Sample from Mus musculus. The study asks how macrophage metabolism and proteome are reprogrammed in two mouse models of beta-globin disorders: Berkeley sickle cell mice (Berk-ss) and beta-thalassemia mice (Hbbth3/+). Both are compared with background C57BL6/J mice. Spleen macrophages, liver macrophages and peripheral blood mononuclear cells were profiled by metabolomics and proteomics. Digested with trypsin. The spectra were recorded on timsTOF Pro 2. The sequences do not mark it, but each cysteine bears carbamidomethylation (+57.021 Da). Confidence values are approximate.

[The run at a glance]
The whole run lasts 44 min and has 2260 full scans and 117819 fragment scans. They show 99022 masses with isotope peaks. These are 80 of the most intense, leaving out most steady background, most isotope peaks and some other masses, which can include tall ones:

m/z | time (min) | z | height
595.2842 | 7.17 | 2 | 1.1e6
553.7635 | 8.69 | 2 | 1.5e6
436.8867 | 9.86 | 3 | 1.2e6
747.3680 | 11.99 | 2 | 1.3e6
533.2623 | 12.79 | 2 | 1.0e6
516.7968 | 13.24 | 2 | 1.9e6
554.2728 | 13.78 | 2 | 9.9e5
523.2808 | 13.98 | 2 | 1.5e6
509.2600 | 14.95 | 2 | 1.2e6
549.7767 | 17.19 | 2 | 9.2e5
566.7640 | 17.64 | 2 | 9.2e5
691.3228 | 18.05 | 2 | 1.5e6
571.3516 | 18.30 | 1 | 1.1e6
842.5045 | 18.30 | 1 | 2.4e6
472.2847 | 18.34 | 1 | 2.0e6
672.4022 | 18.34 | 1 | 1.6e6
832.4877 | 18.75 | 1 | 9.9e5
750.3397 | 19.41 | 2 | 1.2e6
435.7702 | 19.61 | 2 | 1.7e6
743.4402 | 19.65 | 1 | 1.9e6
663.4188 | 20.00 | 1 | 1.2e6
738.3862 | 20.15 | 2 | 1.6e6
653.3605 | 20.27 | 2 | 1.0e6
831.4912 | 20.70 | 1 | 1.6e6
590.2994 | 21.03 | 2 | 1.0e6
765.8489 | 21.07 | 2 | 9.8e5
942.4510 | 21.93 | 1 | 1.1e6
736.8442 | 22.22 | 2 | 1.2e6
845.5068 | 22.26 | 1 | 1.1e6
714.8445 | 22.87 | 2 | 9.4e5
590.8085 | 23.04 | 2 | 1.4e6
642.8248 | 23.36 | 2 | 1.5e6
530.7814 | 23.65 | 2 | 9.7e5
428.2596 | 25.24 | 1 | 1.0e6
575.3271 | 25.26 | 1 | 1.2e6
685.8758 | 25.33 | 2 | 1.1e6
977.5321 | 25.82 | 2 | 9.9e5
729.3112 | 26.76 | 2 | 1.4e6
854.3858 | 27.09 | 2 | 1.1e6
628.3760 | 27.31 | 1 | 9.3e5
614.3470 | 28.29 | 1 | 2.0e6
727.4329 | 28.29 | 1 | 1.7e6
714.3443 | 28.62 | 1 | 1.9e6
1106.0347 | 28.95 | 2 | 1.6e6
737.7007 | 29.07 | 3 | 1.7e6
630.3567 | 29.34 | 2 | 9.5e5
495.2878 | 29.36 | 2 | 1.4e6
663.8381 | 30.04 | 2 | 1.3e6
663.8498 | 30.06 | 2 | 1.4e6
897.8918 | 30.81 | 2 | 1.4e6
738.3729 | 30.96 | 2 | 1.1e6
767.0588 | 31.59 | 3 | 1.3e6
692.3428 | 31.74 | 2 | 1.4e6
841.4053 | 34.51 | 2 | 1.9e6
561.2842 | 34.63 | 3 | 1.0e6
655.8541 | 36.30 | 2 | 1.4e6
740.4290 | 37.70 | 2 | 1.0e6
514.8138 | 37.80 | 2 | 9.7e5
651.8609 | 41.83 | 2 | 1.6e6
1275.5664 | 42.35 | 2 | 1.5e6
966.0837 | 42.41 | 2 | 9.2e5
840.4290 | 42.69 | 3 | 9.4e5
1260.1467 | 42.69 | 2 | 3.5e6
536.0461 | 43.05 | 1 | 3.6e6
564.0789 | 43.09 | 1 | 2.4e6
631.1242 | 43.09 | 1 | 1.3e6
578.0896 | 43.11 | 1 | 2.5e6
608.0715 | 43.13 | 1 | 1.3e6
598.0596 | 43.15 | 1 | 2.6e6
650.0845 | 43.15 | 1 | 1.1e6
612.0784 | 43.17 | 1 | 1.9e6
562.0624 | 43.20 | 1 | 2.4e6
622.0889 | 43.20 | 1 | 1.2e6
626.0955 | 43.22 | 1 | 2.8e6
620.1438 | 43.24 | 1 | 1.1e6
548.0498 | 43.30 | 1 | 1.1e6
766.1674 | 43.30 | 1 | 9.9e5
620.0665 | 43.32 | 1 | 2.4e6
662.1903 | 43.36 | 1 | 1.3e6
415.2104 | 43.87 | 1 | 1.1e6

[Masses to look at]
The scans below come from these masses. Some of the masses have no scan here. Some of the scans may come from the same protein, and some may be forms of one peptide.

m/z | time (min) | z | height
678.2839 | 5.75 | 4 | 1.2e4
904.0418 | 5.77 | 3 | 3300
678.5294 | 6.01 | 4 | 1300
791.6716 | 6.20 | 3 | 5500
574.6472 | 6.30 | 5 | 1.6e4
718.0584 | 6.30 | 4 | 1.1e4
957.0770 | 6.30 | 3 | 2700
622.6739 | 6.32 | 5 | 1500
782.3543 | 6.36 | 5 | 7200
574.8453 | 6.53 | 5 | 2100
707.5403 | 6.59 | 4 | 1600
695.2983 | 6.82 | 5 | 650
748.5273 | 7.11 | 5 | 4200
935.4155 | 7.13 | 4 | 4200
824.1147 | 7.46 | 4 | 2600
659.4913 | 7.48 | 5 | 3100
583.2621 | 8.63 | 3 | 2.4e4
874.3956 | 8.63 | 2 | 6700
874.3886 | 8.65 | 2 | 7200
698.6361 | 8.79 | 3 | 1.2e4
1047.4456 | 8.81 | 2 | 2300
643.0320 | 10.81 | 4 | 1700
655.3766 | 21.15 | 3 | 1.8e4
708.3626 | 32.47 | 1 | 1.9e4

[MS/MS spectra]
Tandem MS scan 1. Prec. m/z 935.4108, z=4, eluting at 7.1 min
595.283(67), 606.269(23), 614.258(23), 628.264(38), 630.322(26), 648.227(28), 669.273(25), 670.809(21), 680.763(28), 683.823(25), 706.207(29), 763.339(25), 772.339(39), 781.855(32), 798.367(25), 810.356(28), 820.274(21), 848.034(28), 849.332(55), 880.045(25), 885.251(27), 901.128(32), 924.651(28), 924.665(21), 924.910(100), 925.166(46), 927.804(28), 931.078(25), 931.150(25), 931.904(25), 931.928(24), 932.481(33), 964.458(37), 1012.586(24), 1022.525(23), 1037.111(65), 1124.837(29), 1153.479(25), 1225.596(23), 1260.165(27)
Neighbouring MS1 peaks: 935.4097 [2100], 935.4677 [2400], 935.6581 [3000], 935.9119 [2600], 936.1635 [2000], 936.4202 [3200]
Call: HGSSSGSSSSYGQHGSGSRQSLGHGQHGSGSGQSPSPSR via the M+1 peak
Chance of being right: 0.45
Not ruled out: HGSSSGSSSSYGQHGSGSRQ[Deamidated]SLGHGQHGSGSGQSPSPSR (prob. 0.05); HGSSSGSSSSYGQ[Deamidated]HGSGSRQSLGHGQHGSGSGQSPSPSR (prob. 0.05); other (prob. 0.45)
A deamidated peptide is hard to tell from a heavier isotope of the unmodified one.
Fragment annotation (best match): 781.86 is y16²⁺, 810.36 is y17²⁺, 630.32 is y6, 798.37 is y8-NH3, 669.27 is b21³⁺

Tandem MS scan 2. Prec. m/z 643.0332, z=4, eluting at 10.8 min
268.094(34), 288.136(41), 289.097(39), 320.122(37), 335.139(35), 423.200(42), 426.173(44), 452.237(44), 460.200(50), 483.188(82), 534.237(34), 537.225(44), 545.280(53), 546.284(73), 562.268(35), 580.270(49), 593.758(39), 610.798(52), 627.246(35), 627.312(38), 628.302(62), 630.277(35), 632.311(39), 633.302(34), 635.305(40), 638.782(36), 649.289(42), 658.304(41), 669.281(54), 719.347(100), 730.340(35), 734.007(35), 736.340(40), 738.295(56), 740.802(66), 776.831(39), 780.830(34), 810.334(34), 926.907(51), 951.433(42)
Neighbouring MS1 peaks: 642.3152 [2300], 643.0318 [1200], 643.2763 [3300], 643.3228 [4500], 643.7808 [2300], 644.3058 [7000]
Call: HGSGSGWSSSNGPHGSVSGQSSGFGHK
Chance of being right: 0.60
Not ruled out: other (prob. 0.40)
Fragment annotation: 719.35 is y7, 483.19 is b6, 738.30 is b8-H2O, 669.28 is b7, 545.28 is y5, 580.27 is y12-H2O²⁺, 426.17 is b5, 632.31 is y6, 638.78 is parent-NH3⁴⁺, 335.14 is b7²⁺, 780.83 is b17-H2O²⁺

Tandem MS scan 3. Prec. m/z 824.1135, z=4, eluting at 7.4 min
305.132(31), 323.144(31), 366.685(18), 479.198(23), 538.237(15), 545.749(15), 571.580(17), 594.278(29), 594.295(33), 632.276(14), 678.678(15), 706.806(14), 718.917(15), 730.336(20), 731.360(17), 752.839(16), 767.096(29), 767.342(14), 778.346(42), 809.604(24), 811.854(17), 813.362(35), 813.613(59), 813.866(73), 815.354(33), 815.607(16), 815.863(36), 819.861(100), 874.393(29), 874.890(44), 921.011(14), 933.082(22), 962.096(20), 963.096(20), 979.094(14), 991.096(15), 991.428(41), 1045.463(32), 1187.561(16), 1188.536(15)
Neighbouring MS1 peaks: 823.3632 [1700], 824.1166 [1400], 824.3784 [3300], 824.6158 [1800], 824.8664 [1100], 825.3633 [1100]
Call: GQHSSGSGQSPGHGQ[Deamidated]RGSGSGQSPSSGQHGTGFGR
Chance of being right: 0.45
Not ruled out: GQHSSGSGQSPGHGQRGSGSGQSPSSGQHGTGFGR via the M+1 peak (prob. 0.25); GQHSSGSGQ[Deamidated]SPGHGQRGSGSGQSPSSGQHGTGFGR (prob. 0.10); GQHSSGSGQSPGHGQRGSGSGQ[Deamidated]SPSSGQHGTGFGR (prob. 0.05); other (prob. 0.15)
Fragment annotation (best match): 819.86 is parent-NH3⁴⁺, 874.89 is b19²⁺ isotope, 991.43 is y32³⁺ isotope, 594.30 is y6, 1045.46 is y22²⁺, 323.14 is b3, 305.13 is b3-H2O, 594.28 is y12²⁺, 874.39 is b19²⁺, 479.20 is b5-H2O, 933.08 is y30³⁺, 730.34 is y15²⁺, 962.10 is y31³⁺, 731.36 is y7, 1187.56 is y12, 545.75 is y11²⁺, 991.10 is y32³⁺

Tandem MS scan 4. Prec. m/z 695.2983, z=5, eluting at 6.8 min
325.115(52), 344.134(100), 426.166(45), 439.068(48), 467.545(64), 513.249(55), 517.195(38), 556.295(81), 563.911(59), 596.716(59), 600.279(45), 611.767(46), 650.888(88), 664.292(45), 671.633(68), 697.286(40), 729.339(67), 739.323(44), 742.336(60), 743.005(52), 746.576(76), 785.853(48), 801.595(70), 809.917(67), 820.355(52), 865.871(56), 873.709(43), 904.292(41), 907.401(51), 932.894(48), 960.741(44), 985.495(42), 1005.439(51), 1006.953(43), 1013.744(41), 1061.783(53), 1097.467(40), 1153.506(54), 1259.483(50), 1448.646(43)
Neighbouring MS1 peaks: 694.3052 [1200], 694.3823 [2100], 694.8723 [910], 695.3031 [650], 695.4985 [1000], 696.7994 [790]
Call: SGQSSRSEQHGSSSGLSSSYGQHGSGSHQSSGHGR via the M+1 peak
Chance of being right: 0.15
Not ruled out: SGQSSRSEQHGSSSGLSSSYGQ[Deamidated]HGSGSHQSSGHGR (prob. 0.15); SGQ[Deamidated]SSRSEQHGSSSGLSSSYGQHGSGSHQSSGHGR (prob. 0.10); SGQSSRSEQ[Deamidated]HGSSSGLSSSYGQHGSGSHQSSGHGR (prob. 0.10); other (prob. 0.50)
Fragment annotation (best match): 671.63 is y20³⁺, 513.25 is y5, 1153.51 is y12, 600.28 is y6, 1006.95 is y20²⁺

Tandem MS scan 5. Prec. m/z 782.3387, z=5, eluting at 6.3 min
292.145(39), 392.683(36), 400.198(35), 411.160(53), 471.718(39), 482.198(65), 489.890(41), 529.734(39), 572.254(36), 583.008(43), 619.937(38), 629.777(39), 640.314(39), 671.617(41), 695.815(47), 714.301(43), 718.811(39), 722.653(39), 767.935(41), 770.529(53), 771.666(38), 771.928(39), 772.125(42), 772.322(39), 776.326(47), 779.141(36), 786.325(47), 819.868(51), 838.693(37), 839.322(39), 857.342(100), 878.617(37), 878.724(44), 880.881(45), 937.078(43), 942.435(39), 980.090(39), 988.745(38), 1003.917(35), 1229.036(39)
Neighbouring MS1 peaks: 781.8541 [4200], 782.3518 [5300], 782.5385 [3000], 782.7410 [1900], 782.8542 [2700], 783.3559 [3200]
Call: SEQHGSSSGLSSSYGQHGSGSHQSSGHGRQGSGSGHSPSR via the M+1 peak
Chance of being right: 0.25
Not ruled out: SEQHGSSSGLSSSYGQHGSGSHQSSGHGRQ[Deamidated]GSGSGHSPSR (prob. 0.20); SEQHGSSSGLSSSYGQ[Deamidated]HGSGSHQSSGHGRQGSGSGHSPSR (prob. 0.05); SEQHGSSSGLSSSYGQHGSGSHQ[Deamidated]SSGHGRQGSGSGHSPSR (prob. 0.05); other (prob. 0.45)
Fragment annotation (best match): 857.34 is b9, 482.20 is b4, 786.33 is b24³⁺, 292.15 is y5²⁺, 839.32 is b9-H2O, 640.31 is y6, 392.68 is y8²⁺

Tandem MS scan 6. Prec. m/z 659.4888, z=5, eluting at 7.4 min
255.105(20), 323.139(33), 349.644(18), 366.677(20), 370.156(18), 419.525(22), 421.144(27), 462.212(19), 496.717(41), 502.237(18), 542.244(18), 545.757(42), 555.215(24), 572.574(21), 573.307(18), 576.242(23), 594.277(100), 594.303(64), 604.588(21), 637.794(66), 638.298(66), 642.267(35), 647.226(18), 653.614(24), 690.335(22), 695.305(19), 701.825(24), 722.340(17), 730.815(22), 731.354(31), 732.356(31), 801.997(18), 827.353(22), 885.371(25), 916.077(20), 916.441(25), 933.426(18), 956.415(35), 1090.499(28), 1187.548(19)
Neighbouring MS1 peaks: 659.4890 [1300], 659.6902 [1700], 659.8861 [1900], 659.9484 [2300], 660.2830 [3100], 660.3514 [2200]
Call: GQHSSGSGQSPGHGQRGSGSGQSPSSGQHGTGFGR via the M+1 peak
Chance of being right: 0.30
Not ruled out: GQHSSGSGQSPGHGQRGSGSGQ[Deamidated]SPSSGQHGTGFGR (prob. 0.20); GQHSSGSGQSPGHGQ[Deamidated]RGSGSGQSPSSGQHGTGFGR (prob. 0.15); GQHSSGSGQ[Deamidated]SPGHGQRGSGSGQSPSSGQHGTGFGR (prob. 0.15); other (prob. 0.20)
Fragment annotation (best match): 594.28 is y12²⁺, 638.30 is y13²⁺ isotope, 637.79 is y13²⁺, 594.30 is y6, 545.76 is y11²⁺, 496.72 is b11-H2O²⁺, 731.35 is y7, 732.36 is y7 isotope, 1090.50 is y11, 916.44 is y9, 701.83 is y14²⁺, 695.31 is b15²⁺, 1187.55 is y12, 349.64 is b8²⁺, 502.24 is y10²⁺

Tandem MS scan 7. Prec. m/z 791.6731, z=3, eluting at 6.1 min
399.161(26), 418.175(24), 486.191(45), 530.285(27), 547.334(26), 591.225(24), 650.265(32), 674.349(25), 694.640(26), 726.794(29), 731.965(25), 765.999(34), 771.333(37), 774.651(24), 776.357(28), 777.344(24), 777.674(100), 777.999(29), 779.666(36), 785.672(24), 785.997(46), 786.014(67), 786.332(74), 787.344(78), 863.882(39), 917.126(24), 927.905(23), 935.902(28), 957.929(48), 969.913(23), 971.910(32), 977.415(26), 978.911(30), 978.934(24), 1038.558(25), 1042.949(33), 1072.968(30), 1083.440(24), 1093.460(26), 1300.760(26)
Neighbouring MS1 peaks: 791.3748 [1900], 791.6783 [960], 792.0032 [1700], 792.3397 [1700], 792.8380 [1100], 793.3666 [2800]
Call: SGSGQSSGYSQ[Deamidated]HGSGSSHSSGYRK
Chance of being right: 0.45
Not ruled out: other (prob. 0.55)
Fragment annotation: 786.33 is parent-NH3³⁺ isotope, 786.00 is parent-NH3³⁺, 486.19 is b6-H2O, 1042.95 is y20²⁺, 726.79 is b16²⁺, 399.16 is b5-H2O, 978.93 is y19²⁺, 591.23 is b7, 785.67 is parent-H2O³⁺, 969.91 is y19-H2O²⁺

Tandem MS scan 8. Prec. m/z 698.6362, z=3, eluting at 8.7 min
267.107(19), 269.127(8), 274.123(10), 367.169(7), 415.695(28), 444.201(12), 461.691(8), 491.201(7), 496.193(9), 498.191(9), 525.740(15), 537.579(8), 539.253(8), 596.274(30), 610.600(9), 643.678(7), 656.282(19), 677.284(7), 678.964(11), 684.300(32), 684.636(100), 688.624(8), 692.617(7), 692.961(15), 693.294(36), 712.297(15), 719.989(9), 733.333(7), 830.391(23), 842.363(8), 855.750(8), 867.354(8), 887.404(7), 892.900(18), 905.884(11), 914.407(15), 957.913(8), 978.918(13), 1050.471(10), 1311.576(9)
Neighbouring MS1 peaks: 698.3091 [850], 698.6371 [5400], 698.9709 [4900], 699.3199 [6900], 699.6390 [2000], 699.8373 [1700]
Call: HESGSRQ[Deamidated]SSSYGPHGYGSGR
Chance of being right: 0.85
Not ruled out: HESGSR[Deamidated]QSSSYGPHGYGSGR (prob. 0.10)
Same sequence; the site is what is uncertain.
Fragment annotation (best match): 693.29 is parent-NH3³⁺ isotope, 596.27 is y6, 415.70 is y8²⁺, 830.39 is y8, 267.11 is b2, 656.28 is y13²⁺, 692.96 is parent-NH3³⁺, 914.41 is y18²⁺, 525.74 is y10²⁺, 712.30 is y14-NH3²⁺, 978.92 is y19²⁺, 444.20 is y9²⁺, 905.88 is y18-NH3²⁺, 1050.47 is y10, 498.19 is b5, 1311.58 is y13, 842.36 is y16²⁺, 539.25 is y5, 733.33 is y7, 367.17 is y7²⁺, 887.40 is y9

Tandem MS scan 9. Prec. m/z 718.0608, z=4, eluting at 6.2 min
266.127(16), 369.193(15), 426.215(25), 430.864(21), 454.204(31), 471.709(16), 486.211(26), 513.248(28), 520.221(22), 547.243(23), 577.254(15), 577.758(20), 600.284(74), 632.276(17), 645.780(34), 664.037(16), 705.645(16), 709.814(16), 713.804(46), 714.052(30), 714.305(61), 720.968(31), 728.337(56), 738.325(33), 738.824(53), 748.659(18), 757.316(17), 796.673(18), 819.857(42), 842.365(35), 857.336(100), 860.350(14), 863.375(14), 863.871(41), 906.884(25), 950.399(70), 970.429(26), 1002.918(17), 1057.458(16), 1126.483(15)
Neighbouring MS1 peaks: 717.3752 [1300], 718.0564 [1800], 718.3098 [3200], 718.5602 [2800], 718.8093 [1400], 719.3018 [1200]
Call: SEQHGSSSGLSSSYGQHGSGSHQSSGHGR
Chance of being right: 0.99
Fragment annotation: 857.34 is b9, 600.28 is y6, 950.40 is y19²⁺, 714.31 is parent-NH3⁴⁺ 2nd isotope, 728.34 is y7, 738.82 is y15²⁺ isotope, 713.80 is parent-NH3⁴⁺, 819.86 is y16²⁺, 842.37 is y26³⁺, 645.78 is y13²⁺, 738.33 is y15²⁺, 714.05 is parent-NH3⁴⁺ isotope, 513.25 is y5, 486.21 is YGQH internal, 970.43 is b10, 906.88 is y18²⁺, 426.22 is y4, 520.22 is b11-H2O²⁺, 430.86 is y13³⁺, 577.76 is y12²⁺ isotope, 748.66 is y23³⁺, 796.67 is y25³⁺, 757.32 is b23³⁺, 1002.92 is b21²⁺, 709.81 is y14²⁺, 664.04 is y27⁴⁺, 1057.46 is b11, 577.25 is y12²⁺, 369.19 is y3, 1126.48 is b12-H2O, 863.38 is y17²⁺

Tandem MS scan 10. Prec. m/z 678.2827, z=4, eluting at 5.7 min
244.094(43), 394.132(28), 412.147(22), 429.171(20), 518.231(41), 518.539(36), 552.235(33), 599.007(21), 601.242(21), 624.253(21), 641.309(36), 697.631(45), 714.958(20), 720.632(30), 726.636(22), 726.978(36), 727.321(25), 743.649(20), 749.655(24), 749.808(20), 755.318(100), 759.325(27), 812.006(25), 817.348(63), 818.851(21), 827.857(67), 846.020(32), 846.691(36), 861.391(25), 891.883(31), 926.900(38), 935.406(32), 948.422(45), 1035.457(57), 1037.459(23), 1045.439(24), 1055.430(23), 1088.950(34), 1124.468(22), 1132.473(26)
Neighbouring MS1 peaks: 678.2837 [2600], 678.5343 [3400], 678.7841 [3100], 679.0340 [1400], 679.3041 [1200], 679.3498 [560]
Call: SSSGQSSGYSQHGSGSGHSSGYGQHGSR
Chance of being right: 0.90
Fragment annotation: 755.32 is y23³⁺, 827.86 is y17²⁺, 1035.46 is y10, 948.42 is y9, 244.09 is b3-H2O, 518.23 is y10²⁺, 641.31 is y6, 1088.95 is y22²⁺, 552.24 is y17³⁺, 935.41 is y19²⁺, 891.88 is y18²⁺, 759.33 is y16²⁺, 1132.47 is y23²⁺, 861.39 is y8, 1045.44 is y21²⁺, 818.85 is y17-H2O²⁺, 429.17 is b5-H2O

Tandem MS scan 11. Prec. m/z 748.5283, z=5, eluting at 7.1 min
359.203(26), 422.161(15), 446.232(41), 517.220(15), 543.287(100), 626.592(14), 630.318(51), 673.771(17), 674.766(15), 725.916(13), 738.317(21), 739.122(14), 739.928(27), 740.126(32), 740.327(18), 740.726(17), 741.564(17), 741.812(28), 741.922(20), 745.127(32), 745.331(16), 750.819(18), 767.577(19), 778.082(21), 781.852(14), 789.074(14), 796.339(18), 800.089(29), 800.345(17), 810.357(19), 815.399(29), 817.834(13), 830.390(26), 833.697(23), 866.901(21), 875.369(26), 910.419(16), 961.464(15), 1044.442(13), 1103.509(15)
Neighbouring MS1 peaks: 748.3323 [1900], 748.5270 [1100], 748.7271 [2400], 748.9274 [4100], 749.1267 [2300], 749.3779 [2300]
Call: HGSSSGSSSSYGQHGSGSRQSLGHGQHGSGSGQSPSPSR via the M+1 peak
Chance of being right: 0.60
Not ruled out: HGSSSGSSSSYGQHGSGSRQ[Deamidated]SLGHGQHGSGSGQSPSPSR (prob. 0.20); HGSSSGSSSSYGQ[Deamidated]HGSGSRQSLGHGQHGSGSGQSPSPSR (prob. 0.05); other (prob. 0.15)
Fragment annotation (best match): 543.29 is y5, 630.32 is y6, 446.23 is y4, 815.40 is y8, 359.20 is y3, 866.90 is y18²⁺, 810.36 is y17²⁺, 673.77 is b14²⁺, 910.42 is y19²⁺, 1103.51 is y12, 422.16 is b10-H2O²⁺, 781.85 is y16²⁺, 817.83 is b18²⁺

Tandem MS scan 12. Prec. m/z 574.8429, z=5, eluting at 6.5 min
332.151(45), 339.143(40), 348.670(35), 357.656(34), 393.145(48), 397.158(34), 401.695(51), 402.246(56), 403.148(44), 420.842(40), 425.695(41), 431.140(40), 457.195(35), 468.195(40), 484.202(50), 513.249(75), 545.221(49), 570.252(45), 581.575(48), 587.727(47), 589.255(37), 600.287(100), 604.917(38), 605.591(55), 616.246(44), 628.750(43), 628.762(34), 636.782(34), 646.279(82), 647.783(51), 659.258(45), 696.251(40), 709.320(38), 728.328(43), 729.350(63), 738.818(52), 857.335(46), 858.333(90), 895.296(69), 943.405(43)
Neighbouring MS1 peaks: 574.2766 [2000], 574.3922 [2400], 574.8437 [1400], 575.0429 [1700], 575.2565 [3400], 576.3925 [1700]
Call: SEQHGSSSGLSSSYGQHGSGSHQ[Deamidated]SSGHGR
Chance of being right: 0.45
Not ruled out: SEQHGSSSGLSSSYGQ[Deamidated]HGSGSHQSSGHGR (prob. 0.05); other (prob. 0.50)
Same sequence; the site is what is uncertain.
Fragment annotation (best match): 600.29 is y6, 646.28 is y13²⁺, 513.25 is y5, 738.82 is y15²⁺, 857.34 is b9, 339.14 is HGSG internal, 696.25 is b7-NH3

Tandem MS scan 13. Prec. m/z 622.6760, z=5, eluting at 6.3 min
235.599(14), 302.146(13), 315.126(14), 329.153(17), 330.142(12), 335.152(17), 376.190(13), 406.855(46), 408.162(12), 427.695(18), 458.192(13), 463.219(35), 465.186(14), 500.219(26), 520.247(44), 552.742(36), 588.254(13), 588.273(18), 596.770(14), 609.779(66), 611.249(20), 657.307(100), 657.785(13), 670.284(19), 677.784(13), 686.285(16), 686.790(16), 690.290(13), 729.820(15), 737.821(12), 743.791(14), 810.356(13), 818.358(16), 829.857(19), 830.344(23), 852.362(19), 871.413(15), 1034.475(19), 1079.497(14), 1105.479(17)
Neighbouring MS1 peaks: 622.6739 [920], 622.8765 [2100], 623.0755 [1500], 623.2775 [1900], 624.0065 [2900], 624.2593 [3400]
Call: HGSGSGQSPGHGQRGSGSGQSPSYGRHGSGSGR via the M+2 peak
Chance of being right: 0.30
Not ruled out: HGSGSGQSPGHGQRGSGSGQ[Deamidated]SPSYGRHGSGSGR via the M+1 peak (prob. 0.20); HGSGSGQSPGHGQ[Deamidated]RGSGSGQSPSYGRHGSGSGR via the M+1 peak (prob. 0.05); other (prob. 0.45)
A deamidated peptide is hard to tell from a heavier isotope of the unmodified one.
Fragment annotation (best match): 657.31 is y7, 520.25 is y6, 463.22 is y5, 611.25 is b7, 852.36 is b10, 829.86 is b19-NH3²⁺, 329.15 is y7²⁺, 465.19 is b6-H2O, 376.19 is y4, 302.15 is y3-NH3, 737.82 is b16²⁺, 408.16 is b5-H2O

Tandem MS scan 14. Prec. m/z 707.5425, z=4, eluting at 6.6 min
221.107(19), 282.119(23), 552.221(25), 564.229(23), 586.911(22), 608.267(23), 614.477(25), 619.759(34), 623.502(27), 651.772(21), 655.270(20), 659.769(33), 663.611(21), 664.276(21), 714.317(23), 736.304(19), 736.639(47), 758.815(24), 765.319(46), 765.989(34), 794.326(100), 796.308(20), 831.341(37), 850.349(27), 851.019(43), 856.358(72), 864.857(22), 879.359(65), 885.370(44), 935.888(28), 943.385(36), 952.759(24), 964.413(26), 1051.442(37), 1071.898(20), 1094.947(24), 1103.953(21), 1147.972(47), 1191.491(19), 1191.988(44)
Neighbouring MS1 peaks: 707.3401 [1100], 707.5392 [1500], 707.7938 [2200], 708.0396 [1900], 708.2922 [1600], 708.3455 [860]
Call: SSSGQSSGYTQHGSGSGHSSSYEQ[Deamidated]HGSR
Chance of being right: 0.80
Not ruled out: other (prob. 0.20)
Fragment annotation: 794.33 is y23³⁺, 879.36 is y17²⁺, 736.64 is y21³⁺ isotope, 765.32 is y22³⁺, 1051.44 is y9, 943.39 is y18²⁺, 964.41 is y8, 1094.95 is y21-H2O²⁺, 714.32 is y6, 282.12 is HGS internal, 1103.95 is y21²⁺, 736.30 is y21³⁺

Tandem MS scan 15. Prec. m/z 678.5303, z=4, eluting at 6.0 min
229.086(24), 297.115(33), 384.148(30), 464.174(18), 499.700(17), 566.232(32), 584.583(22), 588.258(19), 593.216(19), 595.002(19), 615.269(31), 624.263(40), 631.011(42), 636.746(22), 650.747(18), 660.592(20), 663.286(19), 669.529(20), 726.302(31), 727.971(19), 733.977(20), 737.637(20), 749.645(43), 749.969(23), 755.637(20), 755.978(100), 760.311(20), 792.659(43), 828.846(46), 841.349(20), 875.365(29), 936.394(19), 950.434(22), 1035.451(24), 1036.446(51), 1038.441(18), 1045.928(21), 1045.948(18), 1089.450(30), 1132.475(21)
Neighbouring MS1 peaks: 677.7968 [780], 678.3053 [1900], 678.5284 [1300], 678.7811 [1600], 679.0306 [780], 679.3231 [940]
Against scan 10, the neutral mass is about 0.99 Da heavier. The peaks in common include that scan's y10. Shifted by that mass, divided by the ion's charge: that scan's y21²⁺ to 1045.93, y22²⁺ to 1089.45, y23³⁺ to 755.64.
Call: SSSGQSSGYSQ[Deamidated]HGSGSGHSSGYGQHGSR
Chance of being right: 0.55
Not ruled out: SSSGQSSGYSQHGSGSGHSSGYGQHGSR via the M+1 peak (prob. 0.10); SSSGQ[Deamidated]SSGYSQHGSGSGHSSGYGQHGSR (prob. 0.05); SSSGQSSGYSQHGSGSGHSSGYGQ[Deamidated]HGSR (prob. 0.05); other (prob. 0.25)
Fragment annotation (best match): 624.26 is y19³⁺, 615.27 is y12²⁺, 1089.45 is y22²⁺, 875.37 is y27³⁺, 1035.45 is y10, 1045.93 is y21²⁺, 755.64 is y23³⁺

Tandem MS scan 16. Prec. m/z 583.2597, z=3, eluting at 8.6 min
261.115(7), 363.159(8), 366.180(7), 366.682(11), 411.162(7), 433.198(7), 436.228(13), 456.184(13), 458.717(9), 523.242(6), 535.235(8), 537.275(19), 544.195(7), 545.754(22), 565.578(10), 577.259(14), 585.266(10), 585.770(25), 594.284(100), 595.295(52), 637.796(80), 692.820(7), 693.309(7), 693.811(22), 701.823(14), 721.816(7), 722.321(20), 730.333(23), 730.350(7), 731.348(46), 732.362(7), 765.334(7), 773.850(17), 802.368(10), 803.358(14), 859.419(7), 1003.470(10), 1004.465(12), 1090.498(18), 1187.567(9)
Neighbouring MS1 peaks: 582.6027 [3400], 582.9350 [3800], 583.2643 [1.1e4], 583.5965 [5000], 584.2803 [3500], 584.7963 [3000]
Call: GSGSGQSPSSGQHGTGFGR
Chance of being right: 0.99
Fragment annotation: 594.28 is y12²⁺, 637.80 is y13²⁺, 731.35 is y7, 585.77 is y12-NH3²⁺, 730.33 is y15²⁺, 545.75 is y11²⁺, 537.28 is y5, 1090.50 is y11, 773.85 is y16²⁺, 577.26 is parent-H2O³⁺, 701.82 is y14²⁺, 456.18 is b6-H2O, 436.23 is y4, 1004.47 is y10 isotope, 802.37 is y17²⁺, 585.27 is y12-H2O²⁺, 1003.47 is y10, 458.72 is y9²⁺, 1187.57 is y12, 366.18 is y7²⁺, 692.82 is y14-H2O²⁺, 721.82 is y15-NH3²⁺, 693.31 is y14-NH3²⁺, 765.33 is y16-NH3²⁺, 859.42 is y8, 544.20 is b7-NH3

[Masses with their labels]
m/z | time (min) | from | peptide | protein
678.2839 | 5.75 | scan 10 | SSSGQSSGYSQHGSGSGHSSGYGQHGSR | HRNR of Homo sapiens, a contaminant
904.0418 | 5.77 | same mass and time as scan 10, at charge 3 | SSSGQSSGYSQHGSGSGHSSGYGQHGSR | HRNR of Homo sapiens, a contaminant
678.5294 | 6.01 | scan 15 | SSSGQSSGYSQ[Deamidated]HGSGSGHSSGYGQHGSR (uncertain) | HRNR of Homo sapiens, a contaminant, if the peptide is right
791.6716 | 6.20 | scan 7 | SGSGQSSGYSQ[Deamidated]HGSGSSHSSGYRK (only a guess) | HRNR of Homo sapiens, a contaminant, if the peptide is right
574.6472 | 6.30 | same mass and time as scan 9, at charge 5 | SEQHGSSSGLSSSYGQHGSGSHQSSGHGR | HRNR of Homo sapiens, a contaminant
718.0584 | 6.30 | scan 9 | SEQHGSSSGLSSSYGQHGSGSHQSSGHGR | HRNR of Homo sapiens, a contaminant
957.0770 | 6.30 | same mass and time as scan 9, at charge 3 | SEQHGSSSGLSSSYGQHGSGSHQSSGHGR | HRNR of Homo sapiens, a contaminant
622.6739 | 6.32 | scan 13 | HGSGSGQSPGHGQRGSGSGQSPSYGRHGSGSGR via the M+2 peak (only a guess) | HRNR of Homo sapiens, a contaminant, if the peptide is right
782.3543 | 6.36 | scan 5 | SEQHGSSSGLSSSYGQHGSGSHQSSGHGRQGSGSGHSPSR via the M+1 peak (only a guess) | HRNR of Homo sapiens, a contaminant, if the peptide is right
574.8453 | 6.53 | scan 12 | SEQHGSSSGLSSSYGQHGSGSHQ[Deamidated]SSGHGR (only a guess) | HRNR of Homo sapiens, a contaminant, if the peptide is right
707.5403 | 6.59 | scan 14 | SSSGQSSGYTQHGSGSGHSSSYEQ[Deamidated]HGSR (uncertain) | HRNR of Homo sapiens, a contaminant, if the peptide is right
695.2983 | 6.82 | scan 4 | SGQSSRSEQHGSSSGLSSSYGQHGSGSHQSSGHGR via the M+1 peak (only a guess) | HRNR of Homo sapiens, a contaminant, if the peptide is right
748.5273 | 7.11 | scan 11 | HGSSSGSSSSYGQHGSGSRQSLGHGQHGSGSGQSPSPSR via the M+1 peak (modification uncertain) | HRNR of Homo sapiens, a contaminant
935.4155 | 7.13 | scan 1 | HGSSSGSSSSYGQHGSGSRQSLGHGQHGSGSGQSPSPSR via the M+1 peak (only a guess) | HRNR of Homo sapiens, a contaminant, if the peptide is right
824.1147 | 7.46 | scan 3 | GQHSSGSGQSPGHGQ[Deamidated]RGSGSGQSPSSGQHGTGFGR (only a guess) | HRNR of Homo sapiens, a contaminant, if the peptide is right
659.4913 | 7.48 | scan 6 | GQHSSGSGQSPGHGQRGSGSGQSPSSGQHGTGFGR via the M+1 peak (only a guess) | HRNR of Homo sapiens, a contaminant, if the peptide is right
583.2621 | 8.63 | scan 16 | GSGSGQSPSSGQHGTGFGR | HRNR of Homo sapiens, a contaminant
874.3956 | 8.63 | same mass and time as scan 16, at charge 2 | GSGSGQSPSSGQHGTGFGR | HRNR of Homo sapiens, a contaminant
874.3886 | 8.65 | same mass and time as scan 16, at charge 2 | GSGSGQSPSSGQHGTGFGR | HRNR of Homo sapiens, a contaminant
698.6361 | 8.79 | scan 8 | HESGSRQ[Deamidated]SSSYGPHGYGSGR (site uncertain) | HRNR of Homo sapiens, a contaminant
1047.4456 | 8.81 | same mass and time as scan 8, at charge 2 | HESGSRQ[Deamidated]SSSYGPHGYGSGR (site uncertain) | HRNR of Homo sapiens, a contaminant
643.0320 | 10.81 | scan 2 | HGSGSGWSSSNGPHGSVSGQSSGFGHK (uncertain) | HRNR of Homo sapiens, a contaminant, if the peptide is right
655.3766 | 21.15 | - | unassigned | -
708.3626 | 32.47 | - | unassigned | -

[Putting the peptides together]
- Scans 8, 9, 10, 11 and 16: 5 peptides of Hornerin (HRNR, Q86YZ3, Homo sapiens), a common contaminant. These scans cover residues 236-263, 430-448, 548-567, 739-767 and 973-1011 of its 2850 residues. Scans 1, 2, 3, 4, 5, 6, 7, 12, 13, 14 and 15 may belong here too.